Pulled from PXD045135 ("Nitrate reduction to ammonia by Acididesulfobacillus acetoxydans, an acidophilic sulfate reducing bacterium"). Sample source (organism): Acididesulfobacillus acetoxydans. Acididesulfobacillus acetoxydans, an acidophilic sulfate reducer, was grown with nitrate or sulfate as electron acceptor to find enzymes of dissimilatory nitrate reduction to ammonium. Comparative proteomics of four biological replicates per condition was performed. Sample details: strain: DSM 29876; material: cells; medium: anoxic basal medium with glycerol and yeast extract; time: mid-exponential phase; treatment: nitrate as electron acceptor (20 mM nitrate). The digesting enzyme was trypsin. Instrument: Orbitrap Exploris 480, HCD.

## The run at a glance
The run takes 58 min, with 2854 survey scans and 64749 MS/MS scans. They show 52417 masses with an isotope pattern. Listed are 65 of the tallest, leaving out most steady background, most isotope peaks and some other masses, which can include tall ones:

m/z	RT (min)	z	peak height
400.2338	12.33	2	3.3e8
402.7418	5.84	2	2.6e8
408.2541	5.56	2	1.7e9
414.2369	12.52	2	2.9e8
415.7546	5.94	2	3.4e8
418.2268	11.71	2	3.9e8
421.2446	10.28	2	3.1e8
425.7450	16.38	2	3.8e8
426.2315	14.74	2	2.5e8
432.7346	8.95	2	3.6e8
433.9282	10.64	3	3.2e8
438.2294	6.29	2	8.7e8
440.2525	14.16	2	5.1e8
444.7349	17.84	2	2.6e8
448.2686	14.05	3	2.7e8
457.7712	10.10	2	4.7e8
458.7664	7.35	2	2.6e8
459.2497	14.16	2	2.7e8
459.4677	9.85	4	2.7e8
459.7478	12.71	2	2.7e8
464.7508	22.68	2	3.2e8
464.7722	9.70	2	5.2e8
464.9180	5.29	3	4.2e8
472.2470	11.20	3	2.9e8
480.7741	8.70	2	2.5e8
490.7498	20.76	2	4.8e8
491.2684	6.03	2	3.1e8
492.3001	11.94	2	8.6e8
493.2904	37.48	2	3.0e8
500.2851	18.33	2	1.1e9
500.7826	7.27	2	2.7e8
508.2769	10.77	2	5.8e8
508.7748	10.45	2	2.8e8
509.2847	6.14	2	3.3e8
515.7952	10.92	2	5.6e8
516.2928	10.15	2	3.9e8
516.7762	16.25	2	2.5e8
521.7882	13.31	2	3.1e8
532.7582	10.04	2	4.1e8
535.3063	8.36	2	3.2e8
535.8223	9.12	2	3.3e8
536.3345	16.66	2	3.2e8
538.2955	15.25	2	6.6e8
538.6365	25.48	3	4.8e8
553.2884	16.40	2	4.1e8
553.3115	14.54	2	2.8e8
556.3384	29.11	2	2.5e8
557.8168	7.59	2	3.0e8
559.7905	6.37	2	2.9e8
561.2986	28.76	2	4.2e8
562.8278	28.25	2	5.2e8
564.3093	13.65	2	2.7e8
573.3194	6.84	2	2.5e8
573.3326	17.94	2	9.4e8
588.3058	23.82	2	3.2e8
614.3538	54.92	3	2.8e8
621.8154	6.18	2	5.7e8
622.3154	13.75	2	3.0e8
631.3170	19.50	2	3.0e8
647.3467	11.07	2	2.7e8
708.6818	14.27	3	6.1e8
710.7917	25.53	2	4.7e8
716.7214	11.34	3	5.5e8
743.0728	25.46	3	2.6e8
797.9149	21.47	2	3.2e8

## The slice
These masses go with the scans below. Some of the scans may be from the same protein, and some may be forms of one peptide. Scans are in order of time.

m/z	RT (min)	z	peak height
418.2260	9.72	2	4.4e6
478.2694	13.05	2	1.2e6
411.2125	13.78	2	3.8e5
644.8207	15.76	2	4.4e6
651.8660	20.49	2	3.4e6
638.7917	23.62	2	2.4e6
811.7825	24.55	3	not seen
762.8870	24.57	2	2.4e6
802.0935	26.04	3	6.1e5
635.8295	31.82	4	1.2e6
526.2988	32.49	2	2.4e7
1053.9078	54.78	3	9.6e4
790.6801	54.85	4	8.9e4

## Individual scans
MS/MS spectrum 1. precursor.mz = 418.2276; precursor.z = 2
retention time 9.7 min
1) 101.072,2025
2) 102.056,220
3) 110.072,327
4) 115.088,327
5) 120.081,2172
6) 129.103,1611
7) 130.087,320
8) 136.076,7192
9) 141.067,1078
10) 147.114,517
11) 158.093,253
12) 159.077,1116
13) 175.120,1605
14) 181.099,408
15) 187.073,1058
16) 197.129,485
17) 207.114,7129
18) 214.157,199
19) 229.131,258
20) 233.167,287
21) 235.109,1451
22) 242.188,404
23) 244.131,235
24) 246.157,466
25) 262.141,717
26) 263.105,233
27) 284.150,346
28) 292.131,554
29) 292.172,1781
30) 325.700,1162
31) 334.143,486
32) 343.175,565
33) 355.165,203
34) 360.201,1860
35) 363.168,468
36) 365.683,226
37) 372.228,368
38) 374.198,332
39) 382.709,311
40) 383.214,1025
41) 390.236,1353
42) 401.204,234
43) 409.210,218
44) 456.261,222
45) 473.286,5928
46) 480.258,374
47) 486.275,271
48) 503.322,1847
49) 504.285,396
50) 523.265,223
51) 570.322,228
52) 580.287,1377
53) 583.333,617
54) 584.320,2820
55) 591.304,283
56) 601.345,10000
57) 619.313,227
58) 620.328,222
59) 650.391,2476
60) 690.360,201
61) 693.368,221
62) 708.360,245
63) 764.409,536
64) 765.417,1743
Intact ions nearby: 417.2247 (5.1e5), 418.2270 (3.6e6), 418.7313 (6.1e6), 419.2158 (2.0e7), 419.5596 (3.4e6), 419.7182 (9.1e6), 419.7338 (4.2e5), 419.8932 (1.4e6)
Matched peaks:
y1 +R 175.120
y2 +A 246.157
y3 +N 360.201
y4 +L 473.286
y5 +Q 601.345
y6 +Y 764.409
y6^2+ 382.709
b2 +AY 235.109
b3 +Q 363.168
y1-NH3 158.093
y2-NH3 229.131
y3-NH3 343.175
y4-NH3 456.261
y5-NH3 584.320
y6-NH3^2+ 374.198
a2 207.114
int(YQ) 292.131
Q immonium 101.072
Y immonium 136.076
Possible sequences:
* AYQLNAR (near certain)

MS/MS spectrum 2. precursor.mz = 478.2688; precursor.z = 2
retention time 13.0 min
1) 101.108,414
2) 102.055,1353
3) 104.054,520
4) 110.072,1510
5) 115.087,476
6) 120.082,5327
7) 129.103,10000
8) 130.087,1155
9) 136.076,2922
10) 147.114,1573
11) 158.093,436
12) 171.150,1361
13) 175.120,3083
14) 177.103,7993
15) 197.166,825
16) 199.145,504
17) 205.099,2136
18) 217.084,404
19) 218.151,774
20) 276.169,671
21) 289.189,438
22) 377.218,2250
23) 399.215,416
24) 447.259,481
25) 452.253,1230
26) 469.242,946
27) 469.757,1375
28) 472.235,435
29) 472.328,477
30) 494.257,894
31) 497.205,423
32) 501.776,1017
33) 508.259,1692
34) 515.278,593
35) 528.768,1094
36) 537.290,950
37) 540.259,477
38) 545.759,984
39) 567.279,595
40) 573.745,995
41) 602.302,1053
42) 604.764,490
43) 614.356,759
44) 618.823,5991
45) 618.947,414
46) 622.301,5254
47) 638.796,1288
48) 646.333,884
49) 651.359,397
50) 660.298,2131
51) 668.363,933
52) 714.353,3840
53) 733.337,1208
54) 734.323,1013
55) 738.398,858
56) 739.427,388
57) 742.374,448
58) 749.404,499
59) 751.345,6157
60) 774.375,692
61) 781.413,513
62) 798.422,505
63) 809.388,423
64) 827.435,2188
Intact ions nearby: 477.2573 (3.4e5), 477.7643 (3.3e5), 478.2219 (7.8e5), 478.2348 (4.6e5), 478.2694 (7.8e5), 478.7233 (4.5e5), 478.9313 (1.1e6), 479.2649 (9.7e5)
Matched peaks:
y1 +K 147.114
y2 +A 218.151
y3 +A 289.189
y4 +Y 452.253
y5 +D 567.279
y6 +F 714.353
y7 +I 827.435
y1-H2O 129.103
y1-NH3 130.087
a1 101.108
prec-NH3^2+ 469.757
int(FDYA) 497.205
F immonium 120.082
Y immonium 136.076
Possible sequences:
* KIFDYAAK (near certain)
Apparently also in the isolation window: GFENMTTR (2+), giving y1 175.120, b2 205.099, y2 276.169, y3 377.218, y4 508.259, y5 622.301, y6 751.345

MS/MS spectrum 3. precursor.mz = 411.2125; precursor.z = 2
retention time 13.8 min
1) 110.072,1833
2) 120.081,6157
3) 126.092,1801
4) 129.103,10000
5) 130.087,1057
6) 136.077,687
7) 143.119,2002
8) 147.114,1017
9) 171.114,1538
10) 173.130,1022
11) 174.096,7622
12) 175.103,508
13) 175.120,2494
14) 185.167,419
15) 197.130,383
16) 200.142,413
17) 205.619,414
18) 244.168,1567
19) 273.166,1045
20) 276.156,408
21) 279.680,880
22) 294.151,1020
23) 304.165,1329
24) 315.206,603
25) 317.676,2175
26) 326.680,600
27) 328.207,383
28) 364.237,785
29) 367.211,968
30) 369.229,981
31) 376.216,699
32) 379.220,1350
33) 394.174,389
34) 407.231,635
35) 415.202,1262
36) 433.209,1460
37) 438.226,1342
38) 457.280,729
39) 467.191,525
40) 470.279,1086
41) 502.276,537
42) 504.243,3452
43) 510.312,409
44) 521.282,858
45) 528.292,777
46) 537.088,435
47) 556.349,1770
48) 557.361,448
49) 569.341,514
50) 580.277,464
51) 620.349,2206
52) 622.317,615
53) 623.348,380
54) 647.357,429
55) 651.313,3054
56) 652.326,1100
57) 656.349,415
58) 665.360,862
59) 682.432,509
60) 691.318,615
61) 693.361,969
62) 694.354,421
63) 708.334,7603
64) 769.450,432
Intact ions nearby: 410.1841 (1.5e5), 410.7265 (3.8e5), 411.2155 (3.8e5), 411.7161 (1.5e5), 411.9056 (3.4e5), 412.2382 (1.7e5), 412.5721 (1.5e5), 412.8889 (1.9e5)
Matched peaks:
y1 +R 175.120
y2 +E 304.165
y3 +E 433.209
y4 +A 504.243
y5 +F 651.313
y6 +G 708.334
b2 +LG 171.114
a2 143.119
F immonium 120.081
Possible sequences:
* LGFAEER (near certain)
Apparently also in the isolation window: VLDHSLVTPPR (3+), giving y3 369.229, y5 569.341, b6 665.360, y6 682.432

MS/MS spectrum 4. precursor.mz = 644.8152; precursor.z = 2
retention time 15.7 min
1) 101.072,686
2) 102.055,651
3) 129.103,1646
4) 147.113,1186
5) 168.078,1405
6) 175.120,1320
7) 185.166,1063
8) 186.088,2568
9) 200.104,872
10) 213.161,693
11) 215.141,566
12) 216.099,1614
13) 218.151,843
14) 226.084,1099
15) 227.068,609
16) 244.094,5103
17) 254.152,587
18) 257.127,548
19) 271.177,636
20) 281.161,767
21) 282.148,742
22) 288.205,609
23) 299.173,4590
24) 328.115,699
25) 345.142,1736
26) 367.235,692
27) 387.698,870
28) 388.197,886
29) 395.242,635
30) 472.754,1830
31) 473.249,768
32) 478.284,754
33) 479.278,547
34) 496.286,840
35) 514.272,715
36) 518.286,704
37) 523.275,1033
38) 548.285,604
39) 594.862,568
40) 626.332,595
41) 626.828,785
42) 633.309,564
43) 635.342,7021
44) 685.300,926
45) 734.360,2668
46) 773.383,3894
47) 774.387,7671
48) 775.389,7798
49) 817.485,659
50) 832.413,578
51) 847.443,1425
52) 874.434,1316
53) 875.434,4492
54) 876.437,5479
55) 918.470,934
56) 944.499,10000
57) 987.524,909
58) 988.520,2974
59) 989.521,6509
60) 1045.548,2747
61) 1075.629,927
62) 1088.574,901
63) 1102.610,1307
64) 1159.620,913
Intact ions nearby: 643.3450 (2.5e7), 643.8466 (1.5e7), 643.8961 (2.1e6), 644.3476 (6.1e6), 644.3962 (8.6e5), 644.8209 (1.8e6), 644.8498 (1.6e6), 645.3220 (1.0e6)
Matched peaks:
y1 +K 147.113
y4 +EEL 518.286
y5 +D 633.309
y6 +T 734.360
y7 +I 847.443
y8 +P 944.499
y8^2+ 472.754
y9 +T 1045.548
y9^2+ 523.275
b2 +NE 244.094
b3 +T 345.142
y1-H2O 129.103
y9-H2O^2+ 514.272
b2-H2O 226.084
b2-NH3 227.068
b3-NH3 328.115
a2 216.099
E immonium 102.055
Possible sequences:
* NETPITDEELK (very likely)

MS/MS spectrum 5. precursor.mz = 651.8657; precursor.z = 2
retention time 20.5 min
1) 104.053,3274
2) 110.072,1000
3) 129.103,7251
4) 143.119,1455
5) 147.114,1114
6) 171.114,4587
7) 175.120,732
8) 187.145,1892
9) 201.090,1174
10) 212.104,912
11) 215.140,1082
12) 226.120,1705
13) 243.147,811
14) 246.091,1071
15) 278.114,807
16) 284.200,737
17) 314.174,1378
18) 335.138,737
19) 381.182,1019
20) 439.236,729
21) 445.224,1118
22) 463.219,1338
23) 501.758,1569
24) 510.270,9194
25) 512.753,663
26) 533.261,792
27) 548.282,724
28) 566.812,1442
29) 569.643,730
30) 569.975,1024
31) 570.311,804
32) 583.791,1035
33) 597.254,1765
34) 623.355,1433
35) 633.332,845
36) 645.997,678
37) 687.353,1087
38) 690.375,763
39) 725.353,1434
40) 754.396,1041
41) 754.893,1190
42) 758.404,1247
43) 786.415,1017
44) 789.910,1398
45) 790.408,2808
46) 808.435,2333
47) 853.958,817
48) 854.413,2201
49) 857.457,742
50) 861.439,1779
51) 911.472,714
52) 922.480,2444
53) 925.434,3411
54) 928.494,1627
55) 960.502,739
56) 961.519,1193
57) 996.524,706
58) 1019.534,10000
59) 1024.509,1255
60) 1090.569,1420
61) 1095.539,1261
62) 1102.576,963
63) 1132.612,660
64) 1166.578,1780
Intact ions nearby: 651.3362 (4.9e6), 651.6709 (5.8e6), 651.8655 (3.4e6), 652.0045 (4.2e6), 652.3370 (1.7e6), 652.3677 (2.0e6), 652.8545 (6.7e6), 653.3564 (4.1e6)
Matched peaks:
y1 +R 175.120
y3 +YT 439.236
y4 +A 510.270
y5 +I 623.355
y7 +GQ 808.435
y8 +N 922.480
y9 +P 1019.534
y10 +L 1132.612
y10^2+ 566.812
b2 +VA 171.114
b3 +L 284.200
y9-NH3^2+ 501.758
a2 143.119
Possible sequences:
* VALPNGQIAYTR (near certain)
Apparently also in the isolation window: MNKAELVAAVAEKTDM[+15.9949]SK (3+), giving y1 147.114, b2 246.091, y3 381.182, b4 445.224, y5 597.254, b6 687.353, y6 725.353, b8 857.457, y8 925.434, b9 928.494, y9 1024.509, y10 1095.539, y11 1166.578

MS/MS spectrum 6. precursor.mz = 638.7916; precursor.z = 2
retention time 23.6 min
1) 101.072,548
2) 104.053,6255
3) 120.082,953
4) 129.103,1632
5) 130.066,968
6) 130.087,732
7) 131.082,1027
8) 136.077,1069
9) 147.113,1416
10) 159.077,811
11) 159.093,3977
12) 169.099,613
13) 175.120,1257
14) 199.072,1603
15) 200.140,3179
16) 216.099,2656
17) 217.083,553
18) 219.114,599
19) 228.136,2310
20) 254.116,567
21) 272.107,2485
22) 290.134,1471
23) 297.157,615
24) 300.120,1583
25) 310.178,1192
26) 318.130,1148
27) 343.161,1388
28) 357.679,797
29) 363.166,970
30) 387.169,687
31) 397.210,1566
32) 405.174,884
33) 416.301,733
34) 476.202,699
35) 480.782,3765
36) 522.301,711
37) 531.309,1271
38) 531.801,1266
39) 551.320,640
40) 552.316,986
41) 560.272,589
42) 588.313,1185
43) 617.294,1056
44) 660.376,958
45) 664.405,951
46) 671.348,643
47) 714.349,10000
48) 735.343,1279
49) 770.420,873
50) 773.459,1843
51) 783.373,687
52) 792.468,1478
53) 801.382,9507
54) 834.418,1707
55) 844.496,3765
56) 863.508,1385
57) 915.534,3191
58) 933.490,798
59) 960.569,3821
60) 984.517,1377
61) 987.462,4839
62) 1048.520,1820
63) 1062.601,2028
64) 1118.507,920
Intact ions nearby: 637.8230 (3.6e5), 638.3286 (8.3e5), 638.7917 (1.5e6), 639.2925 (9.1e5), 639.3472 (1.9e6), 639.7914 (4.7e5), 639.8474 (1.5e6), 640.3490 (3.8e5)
Matched peaks:
y1 +K 147.113
y2 +Y 310.178
y3 +S 397.210
y4 +Y 560.272
y5 +G 617.294
y6 +P 714.349
y6^2+ 357.679
y7 +S 801.382
y8 +W 987.462
y9 +M 1118.507
b2 +GT 159.077
b4 +MW 476.202
y1-H2O 129.103
y1-NH3 130.087
y7-H2O 783.373
b3-H2O 272.107
a2 131.082
int(MW-CO) 290.134
int(MW) 318.130
M immonium 104.053
Y immonium 136.077
W immonium 159.093
Possible sequences:
* GTMWSPGYSYK (near certain)
Apparently also in the isolation window: TNFAALEDKLR (2+), giving y1 175.120, b2 216.099, b3 363.166, y3 416.301, y5 660.376, y6 773.459, y7 844.496, y8 915.534, y9 1062.601

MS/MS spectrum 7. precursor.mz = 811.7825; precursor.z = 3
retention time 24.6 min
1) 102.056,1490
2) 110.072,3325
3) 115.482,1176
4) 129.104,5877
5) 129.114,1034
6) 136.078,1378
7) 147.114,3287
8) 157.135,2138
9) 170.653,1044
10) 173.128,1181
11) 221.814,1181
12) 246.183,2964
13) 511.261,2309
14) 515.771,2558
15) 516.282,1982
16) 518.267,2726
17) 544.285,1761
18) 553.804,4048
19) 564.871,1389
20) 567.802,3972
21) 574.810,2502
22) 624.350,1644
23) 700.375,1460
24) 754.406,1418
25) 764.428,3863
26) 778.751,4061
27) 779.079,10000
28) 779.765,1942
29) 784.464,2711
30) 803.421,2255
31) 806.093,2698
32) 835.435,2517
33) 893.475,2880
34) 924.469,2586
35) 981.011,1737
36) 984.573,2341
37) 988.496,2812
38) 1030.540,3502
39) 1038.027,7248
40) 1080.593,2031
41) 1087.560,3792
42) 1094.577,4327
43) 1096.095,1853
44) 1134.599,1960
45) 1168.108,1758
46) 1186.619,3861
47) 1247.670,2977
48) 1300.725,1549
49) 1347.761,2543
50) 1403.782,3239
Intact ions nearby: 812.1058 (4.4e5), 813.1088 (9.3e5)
Matched peaks:
y1 +K 147.114
y2 +V 246.183
y7 764.428
y8 +E 893.475
y9 +H 1030.540
y9^2+ 515.771
y10 +G 1087.560
y10^2+ 544.285
y11 +V 1186.619
y21^3+ 778.751
b8 924.469
b9^2+ +P 511.261
b10 +I 1134.599
b10^2+ 567.802
b11 +I 1247.670
b11^2+ 624.350
b13 +VG 1403.782
b15^2+ +HE 835.435
b18^2+ +FSG 981.011
b19^2+ +N 1038.027
b20^2+ +I 1094.577
y1-H2O 129.104
prec-NH3^3+ 806.093
E immonium 102.056
H immonium 110.072
R immonium 129.114
y21^3+ iso1 779.079
Possible sequences:
* VPQDVDRNPIIVGHEFSGNIVK (very likely)

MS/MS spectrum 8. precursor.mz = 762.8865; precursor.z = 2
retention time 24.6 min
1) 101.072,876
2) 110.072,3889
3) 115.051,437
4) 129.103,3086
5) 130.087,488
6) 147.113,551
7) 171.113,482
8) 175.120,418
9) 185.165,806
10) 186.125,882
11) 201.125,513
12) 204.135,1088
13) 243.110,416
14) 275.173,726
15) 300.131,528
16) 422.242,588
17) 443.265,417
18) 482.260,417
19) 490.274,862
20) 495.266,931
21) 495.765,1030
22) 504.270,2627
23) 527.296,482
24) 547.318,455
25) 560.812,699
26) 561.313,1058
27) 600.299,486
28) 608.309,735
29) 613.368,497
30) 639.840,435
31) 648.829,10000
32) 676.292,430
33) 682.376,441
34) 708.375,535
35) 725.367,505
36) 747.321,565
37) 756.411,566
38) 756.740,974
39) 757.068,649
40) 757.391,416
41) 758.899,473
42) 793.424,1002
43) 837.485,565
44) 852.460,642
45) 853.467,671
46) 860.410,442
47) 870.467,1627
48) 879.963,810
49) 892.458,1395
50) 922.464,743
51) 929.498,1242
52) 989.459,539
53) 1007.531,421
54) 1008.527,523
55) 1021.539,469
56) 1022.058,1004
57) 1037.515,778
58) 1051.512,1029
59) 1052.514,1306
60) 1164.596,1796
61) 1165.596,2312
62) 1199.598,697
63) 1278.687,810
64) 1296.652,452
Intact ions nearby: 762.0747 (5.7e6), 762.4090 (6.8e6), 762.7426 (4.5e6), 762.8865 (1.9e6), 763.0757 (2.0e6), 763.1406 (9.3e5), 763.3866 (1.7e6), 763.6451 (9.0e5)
Matched peaks:
y1 +R 175.120
y6 676.292
y8 +IA 860.410
y9 +E 989.459
y11 +PL 1199.598
y11^2+ 600.299
y12 +P 1296.652
y12^2+ 648.829
b11 1164.596
a2 201.125
b11 iso1 1165.596
Possible sequences:
* EVPPLEIAGEEEGR (near certain)
Apparently also in the isolation window: GGQGKVEITHILEEGKGEFAGK (3+), giving b2 115.051, y1 147.113, y2 204.135, b3 243.110, y3 275.173, b4 300.131, y4 422.242, b6 527.296, y6 608.309, y8 793.424, b9 870.467, y9 922.464, b10 1007.531, y10 1051.512

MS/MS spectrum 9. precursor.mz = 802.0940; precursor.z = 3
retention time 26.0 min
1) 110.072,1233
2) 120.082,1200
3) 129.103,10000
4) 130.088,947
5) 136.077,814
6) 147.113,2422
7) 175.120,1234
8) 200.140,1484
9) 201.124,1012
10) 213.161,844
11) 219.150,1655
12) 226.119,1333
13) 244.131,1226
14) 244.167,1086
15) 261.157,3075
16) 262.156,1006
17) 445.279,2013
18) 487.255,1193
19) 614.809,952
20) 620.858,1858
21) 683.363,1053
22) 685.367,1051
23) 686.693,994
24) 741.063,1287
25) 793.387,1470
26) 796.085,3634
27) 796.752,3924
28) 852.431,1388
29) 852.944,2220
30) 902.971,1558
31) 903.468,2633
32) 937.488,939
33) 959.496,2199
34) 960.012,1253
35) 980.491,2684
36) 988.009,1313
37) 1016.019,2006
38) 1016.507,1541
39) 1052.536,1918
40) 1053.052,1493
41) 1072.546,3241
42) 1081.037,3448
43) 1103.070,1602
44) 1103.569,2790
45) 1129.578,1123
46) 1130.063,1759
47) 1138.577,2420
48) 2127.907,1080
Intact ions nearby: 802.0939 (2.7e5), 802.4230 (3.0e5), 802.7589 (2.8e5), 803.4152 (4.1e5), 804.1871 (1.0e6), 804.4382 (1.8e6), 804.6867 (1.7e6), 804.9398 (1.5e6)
Matched peaks:
y1 +K 147.113
y2 +N 261.157
y4 +AL 445.279
y11^2+ 620.858
y16^2+ 852.431
y17^2+ +T 902.971
y18^2+ +L 959.496
y20^2+ +GE 1052.536
y21^2+ +T 1103.070
y22^2+ +A 1138.577
b2 +KA 200.140
b5 +TGE 487.255
b5^2+ 244.131
b19^2+ 980.491
b20^2+ +A 1016.019
b21^2+ +L 1072.546
b22^2+ +N 1129.578
y1-H2O 129.103
y1-NH3 130.088
y22-NH3^2+ 1130.063
b7-H2O 683.363
prec-H2O^3+ 796.085
int(IV) 213.161
F immonium 120.082
y17^2+ iso1 903.468
y21^2+ iso1 1103.569
Possible sequences:
* KATGELTGGFSDIVRNPTDALNK (near certain)

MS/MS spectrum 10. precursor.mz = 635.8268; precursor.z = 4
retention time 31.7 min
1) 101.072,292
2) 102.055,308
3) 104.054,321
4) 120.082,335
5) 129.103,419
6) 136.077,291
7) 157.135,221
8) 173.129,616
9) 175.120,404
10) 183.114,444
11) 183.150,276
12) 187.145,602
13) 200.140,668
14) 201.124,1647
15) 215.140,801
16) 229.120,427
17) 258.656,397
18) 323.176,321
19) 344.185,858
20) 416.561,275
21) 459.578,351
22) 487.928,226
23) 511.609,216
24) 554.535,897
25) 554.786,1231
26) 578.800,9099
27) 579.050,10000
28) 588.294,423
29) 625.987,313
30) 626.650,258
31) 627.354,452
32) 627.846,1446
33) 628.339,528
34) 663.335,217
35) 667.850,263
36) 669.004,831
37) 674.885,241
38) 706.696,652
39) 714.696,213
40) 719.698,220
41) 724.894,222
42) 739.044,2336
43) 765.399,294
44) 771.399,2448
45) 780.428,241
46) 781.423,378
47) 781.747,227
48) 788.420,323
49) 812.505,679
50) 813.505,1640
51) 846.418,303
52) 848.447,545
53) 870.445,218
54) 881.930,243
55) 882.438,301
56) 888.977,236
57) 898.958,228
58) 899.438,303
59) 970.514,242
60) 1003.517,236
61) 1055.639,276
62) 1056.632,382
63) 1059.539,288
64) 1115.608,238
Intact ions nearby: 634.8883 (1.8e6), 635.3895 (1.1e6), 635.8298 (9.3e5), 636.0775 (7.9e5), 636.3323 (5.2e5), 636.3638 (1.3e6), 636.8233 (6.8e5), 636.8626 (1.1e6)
Matched peaks:
y1 +R 175.120
y4^2+ +GRQ 258.656
y5^2+ +E 323.176
y10^3+ 416.561
y11^3+ +E 459.578
y14^2+ +GEE 846.418
y15^2+ +A 881.930
y15^3+ 588.294
y16^3+ +I 625.987
y17^3+ +E 669.004
y18^2+ +L 1059.539
y18^3+ 706.696
y19^3+ +P 739.044
y19^4+ 554.535
y20^3+ +P 771.399
y20^4+ 578.800
b2 +EV 229.120
a1 102.055
a2 201.124
Q immonium 101.072
F immonium 120.082
y19^4+ iso1 554.786
y20^4+ iso1 579.050
y15^2+ iso1 882.438
Possible sequences:
* EVPPLEIAGEEEGRLFEEGRQR (near certain)

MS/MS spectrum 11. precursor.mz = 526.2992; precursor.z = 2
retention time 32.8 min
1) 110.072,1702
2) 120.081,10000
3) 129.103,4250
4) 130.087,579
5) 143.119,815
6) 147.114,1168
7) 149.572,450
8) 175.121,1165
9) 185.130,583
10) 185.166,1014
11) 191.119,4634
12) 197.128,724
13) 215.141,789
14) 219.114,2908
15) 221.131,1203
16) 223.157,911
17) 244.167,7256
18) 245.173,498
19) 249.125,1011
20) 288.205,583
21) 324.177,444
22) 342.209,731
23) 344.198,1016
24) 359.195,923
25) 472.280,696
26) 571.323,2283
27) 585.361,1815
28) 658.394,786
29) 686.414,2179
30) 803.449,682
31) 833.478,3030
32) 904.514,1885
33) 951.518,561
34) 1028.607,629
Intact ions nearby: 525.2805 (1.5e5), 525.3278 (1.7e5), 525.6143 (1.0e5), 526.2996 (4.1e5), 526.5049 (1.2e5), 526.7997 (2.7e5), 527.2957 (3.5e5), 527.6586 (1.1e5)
Matched peaks:
y1 +K 147.114
y2 +P 244.167
y3 +D 359.195
y4 +I 472.280
y5 +L 585.361
y6 +T 686.414
y7 +F 833.478
y8 +A 904.514
b2 +FA 219.114
y1-H2O 129.103
y1-NH3 130.087
a2 191.119
int(TL-H2O) 197.128
int(TL) 215.141
int(FT-CO) 221.131
int(FT) 249.125
F immonium 120.081
Possible sequences:
* FAFTLIDPK (near certain)

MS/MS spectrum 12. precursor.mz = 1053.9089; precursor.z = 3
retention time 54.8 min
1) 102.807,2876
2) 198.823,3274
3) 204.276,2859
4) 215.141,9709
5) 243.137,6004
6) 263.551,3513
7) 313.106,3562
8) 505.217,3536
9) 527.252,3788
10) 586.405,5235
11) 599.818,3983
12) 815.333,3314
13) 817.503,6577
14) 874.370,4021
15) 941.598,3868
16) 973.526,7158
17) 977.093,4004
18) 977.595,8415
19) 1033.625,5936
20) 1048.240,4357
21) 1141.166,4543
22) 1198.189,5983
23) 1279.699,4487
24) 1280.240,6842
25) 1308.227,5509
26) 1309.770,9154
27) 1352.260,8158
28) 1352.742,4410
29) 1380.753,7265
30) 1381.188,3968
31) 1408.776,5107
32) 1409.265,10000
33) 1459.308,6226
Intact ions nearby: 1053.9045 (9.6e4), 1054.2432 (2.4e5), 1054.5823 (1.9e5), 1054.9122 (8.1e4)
Matched peaks:
y5 586.405
y12 1309.770
y15^2+ +PVK 817.503
y18^2+ +AFT 977.093
y19^2+ +L 1033.625
y22^2+ +DDV 1198.189
y23^2+ +Y 1279.699
y24^2+ +G 1308.227
y27^2+ +GGS 1408.776
y28^2+ +T 1459.308
b2 +EL 243.137
b6-H2O 527.252
a2 215.141
prec-NH3^3+ 1048.240
y18^2+ iso1 977.595
Possible sequences:
* ELTGGSGYDDVLAFTPVKPVVELADKILGR (very likely)

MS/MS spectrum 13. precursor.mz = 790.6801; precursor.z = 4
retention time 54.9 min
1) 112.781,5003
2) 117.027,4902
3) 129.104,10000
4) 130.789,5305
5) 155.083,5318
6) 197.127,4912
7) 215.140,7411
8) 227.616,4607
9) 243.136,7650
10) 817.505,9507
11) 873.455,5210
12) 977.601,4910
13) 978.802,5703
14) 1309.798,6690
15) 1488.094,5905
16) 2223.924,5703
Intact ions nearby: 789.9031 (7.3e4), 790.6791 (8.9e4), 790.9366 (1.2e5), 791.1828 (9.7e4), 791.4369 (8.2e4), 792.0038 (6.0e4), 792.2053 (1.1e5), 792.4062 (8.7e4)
The same neutral mass as scan 12, in a different charge state and at about the same time. Shared peaks include that scan's b2, y12 and y15^2+.
Matched peaks:
y12 1309.798
y15^2+ +PVK 817.505
b2 +EL 243.136
a2 215.140
Possible sequences:
* ELTGGSGYDDVLAFTPVKPVVELADKILGR (toss-up)

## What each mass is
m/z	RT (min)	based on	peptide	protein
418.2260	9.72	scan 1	AYQLNAR	Flagella basal body rod protein (A0A8S0X6Z6)
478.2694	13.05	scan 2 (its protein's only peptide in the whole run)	KIFDYAAK	ATPase (A0A8S0XUM4) (rests on one peptide)
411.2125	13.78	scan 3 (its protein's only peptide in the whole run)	LGFAEER	Acetyltransferase (A0A8S0W591) (rests on one peptide)
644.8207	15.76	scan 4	NETPITDEELK	FmdE, Molybdenum formylmethanofuran dehydrogenase operon protein (A0A8S0XBR2)
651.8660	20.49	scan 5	VALPNGQIAYTR	Flagella basal body rod protein (A0A8S0X6Z6)
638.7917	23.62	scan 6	GTMWSPGYSYK	Alcohol dehydrogenase GroES-like domain protein (A0A8S0X4K0)
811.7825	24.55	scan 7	VPQDVDRNPIIVGHEFSGNIVK	Alcohol dehydrogenase GroES-like domain protein (A0A8S0X4K0)
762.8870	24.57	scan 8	EVPPLEIAGEEEGR	Acyl-CoA hydrolase (A0A8S0WEL1)
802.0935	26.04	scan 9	KATGELTGGFSDIVRNPTDALNK	MttA/Hcf106 family (A0A8S0Y377)
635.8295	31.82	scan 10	EVPPLEIAGEEEGRLFEEGRQR	Acyl-CoA hydrolase (A0A8S0WEL1)
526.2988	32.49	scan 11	FAFTLIDPK	FmdE, Molybdenum formylmethanofuran dehydrogenase operon protein (A0A8S0XBR2)
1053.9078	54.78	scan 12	ELTGGSGYDDVLAFTPVKPVVELADKILGR	Alcohol dehydrogenase GroES-like domain protein (A0A8S0X4K0)
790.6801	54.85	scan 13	ELTGGSGYDDVLAFTPVKPVVELADKILGR (uncertain)	Alcohol dehydrogenase GroES-like domain protein (A0A8S0X4K0), if the peptide is right

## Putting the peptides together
- Scans 1 and 5: 2 peptides of Flagella basal body rod protein (DEACI_0211, A0A8S0X6Z6). These scans cover residues 107-118 and 244-250 of its 267 residues.
- Scans 4 and 11: 2 peptides of FmdE, Molybdenum formylmethanofuran dehydrogenase operon protein (DEACI_1467, A0A8S0XBR2). These scans cover residues 6-16 and 94-102 of its 215 residues.
- Scans 6, 7 and 12: 3 peptides of Alcohol dehydrogenase GroES-like domain protein (DEACI_1493, A0A8S0X4K0). These scans cover residues 55-76, 101-111 and 252-281 of its 418 residues. Scan 13 may belong here too.
- Scans 8 and 10: 2 peptides of Acyl-CoA hydrolase (DEACI_0894, A0A8S0WEL1). These scans cover residues 125-146 of its 164 residues.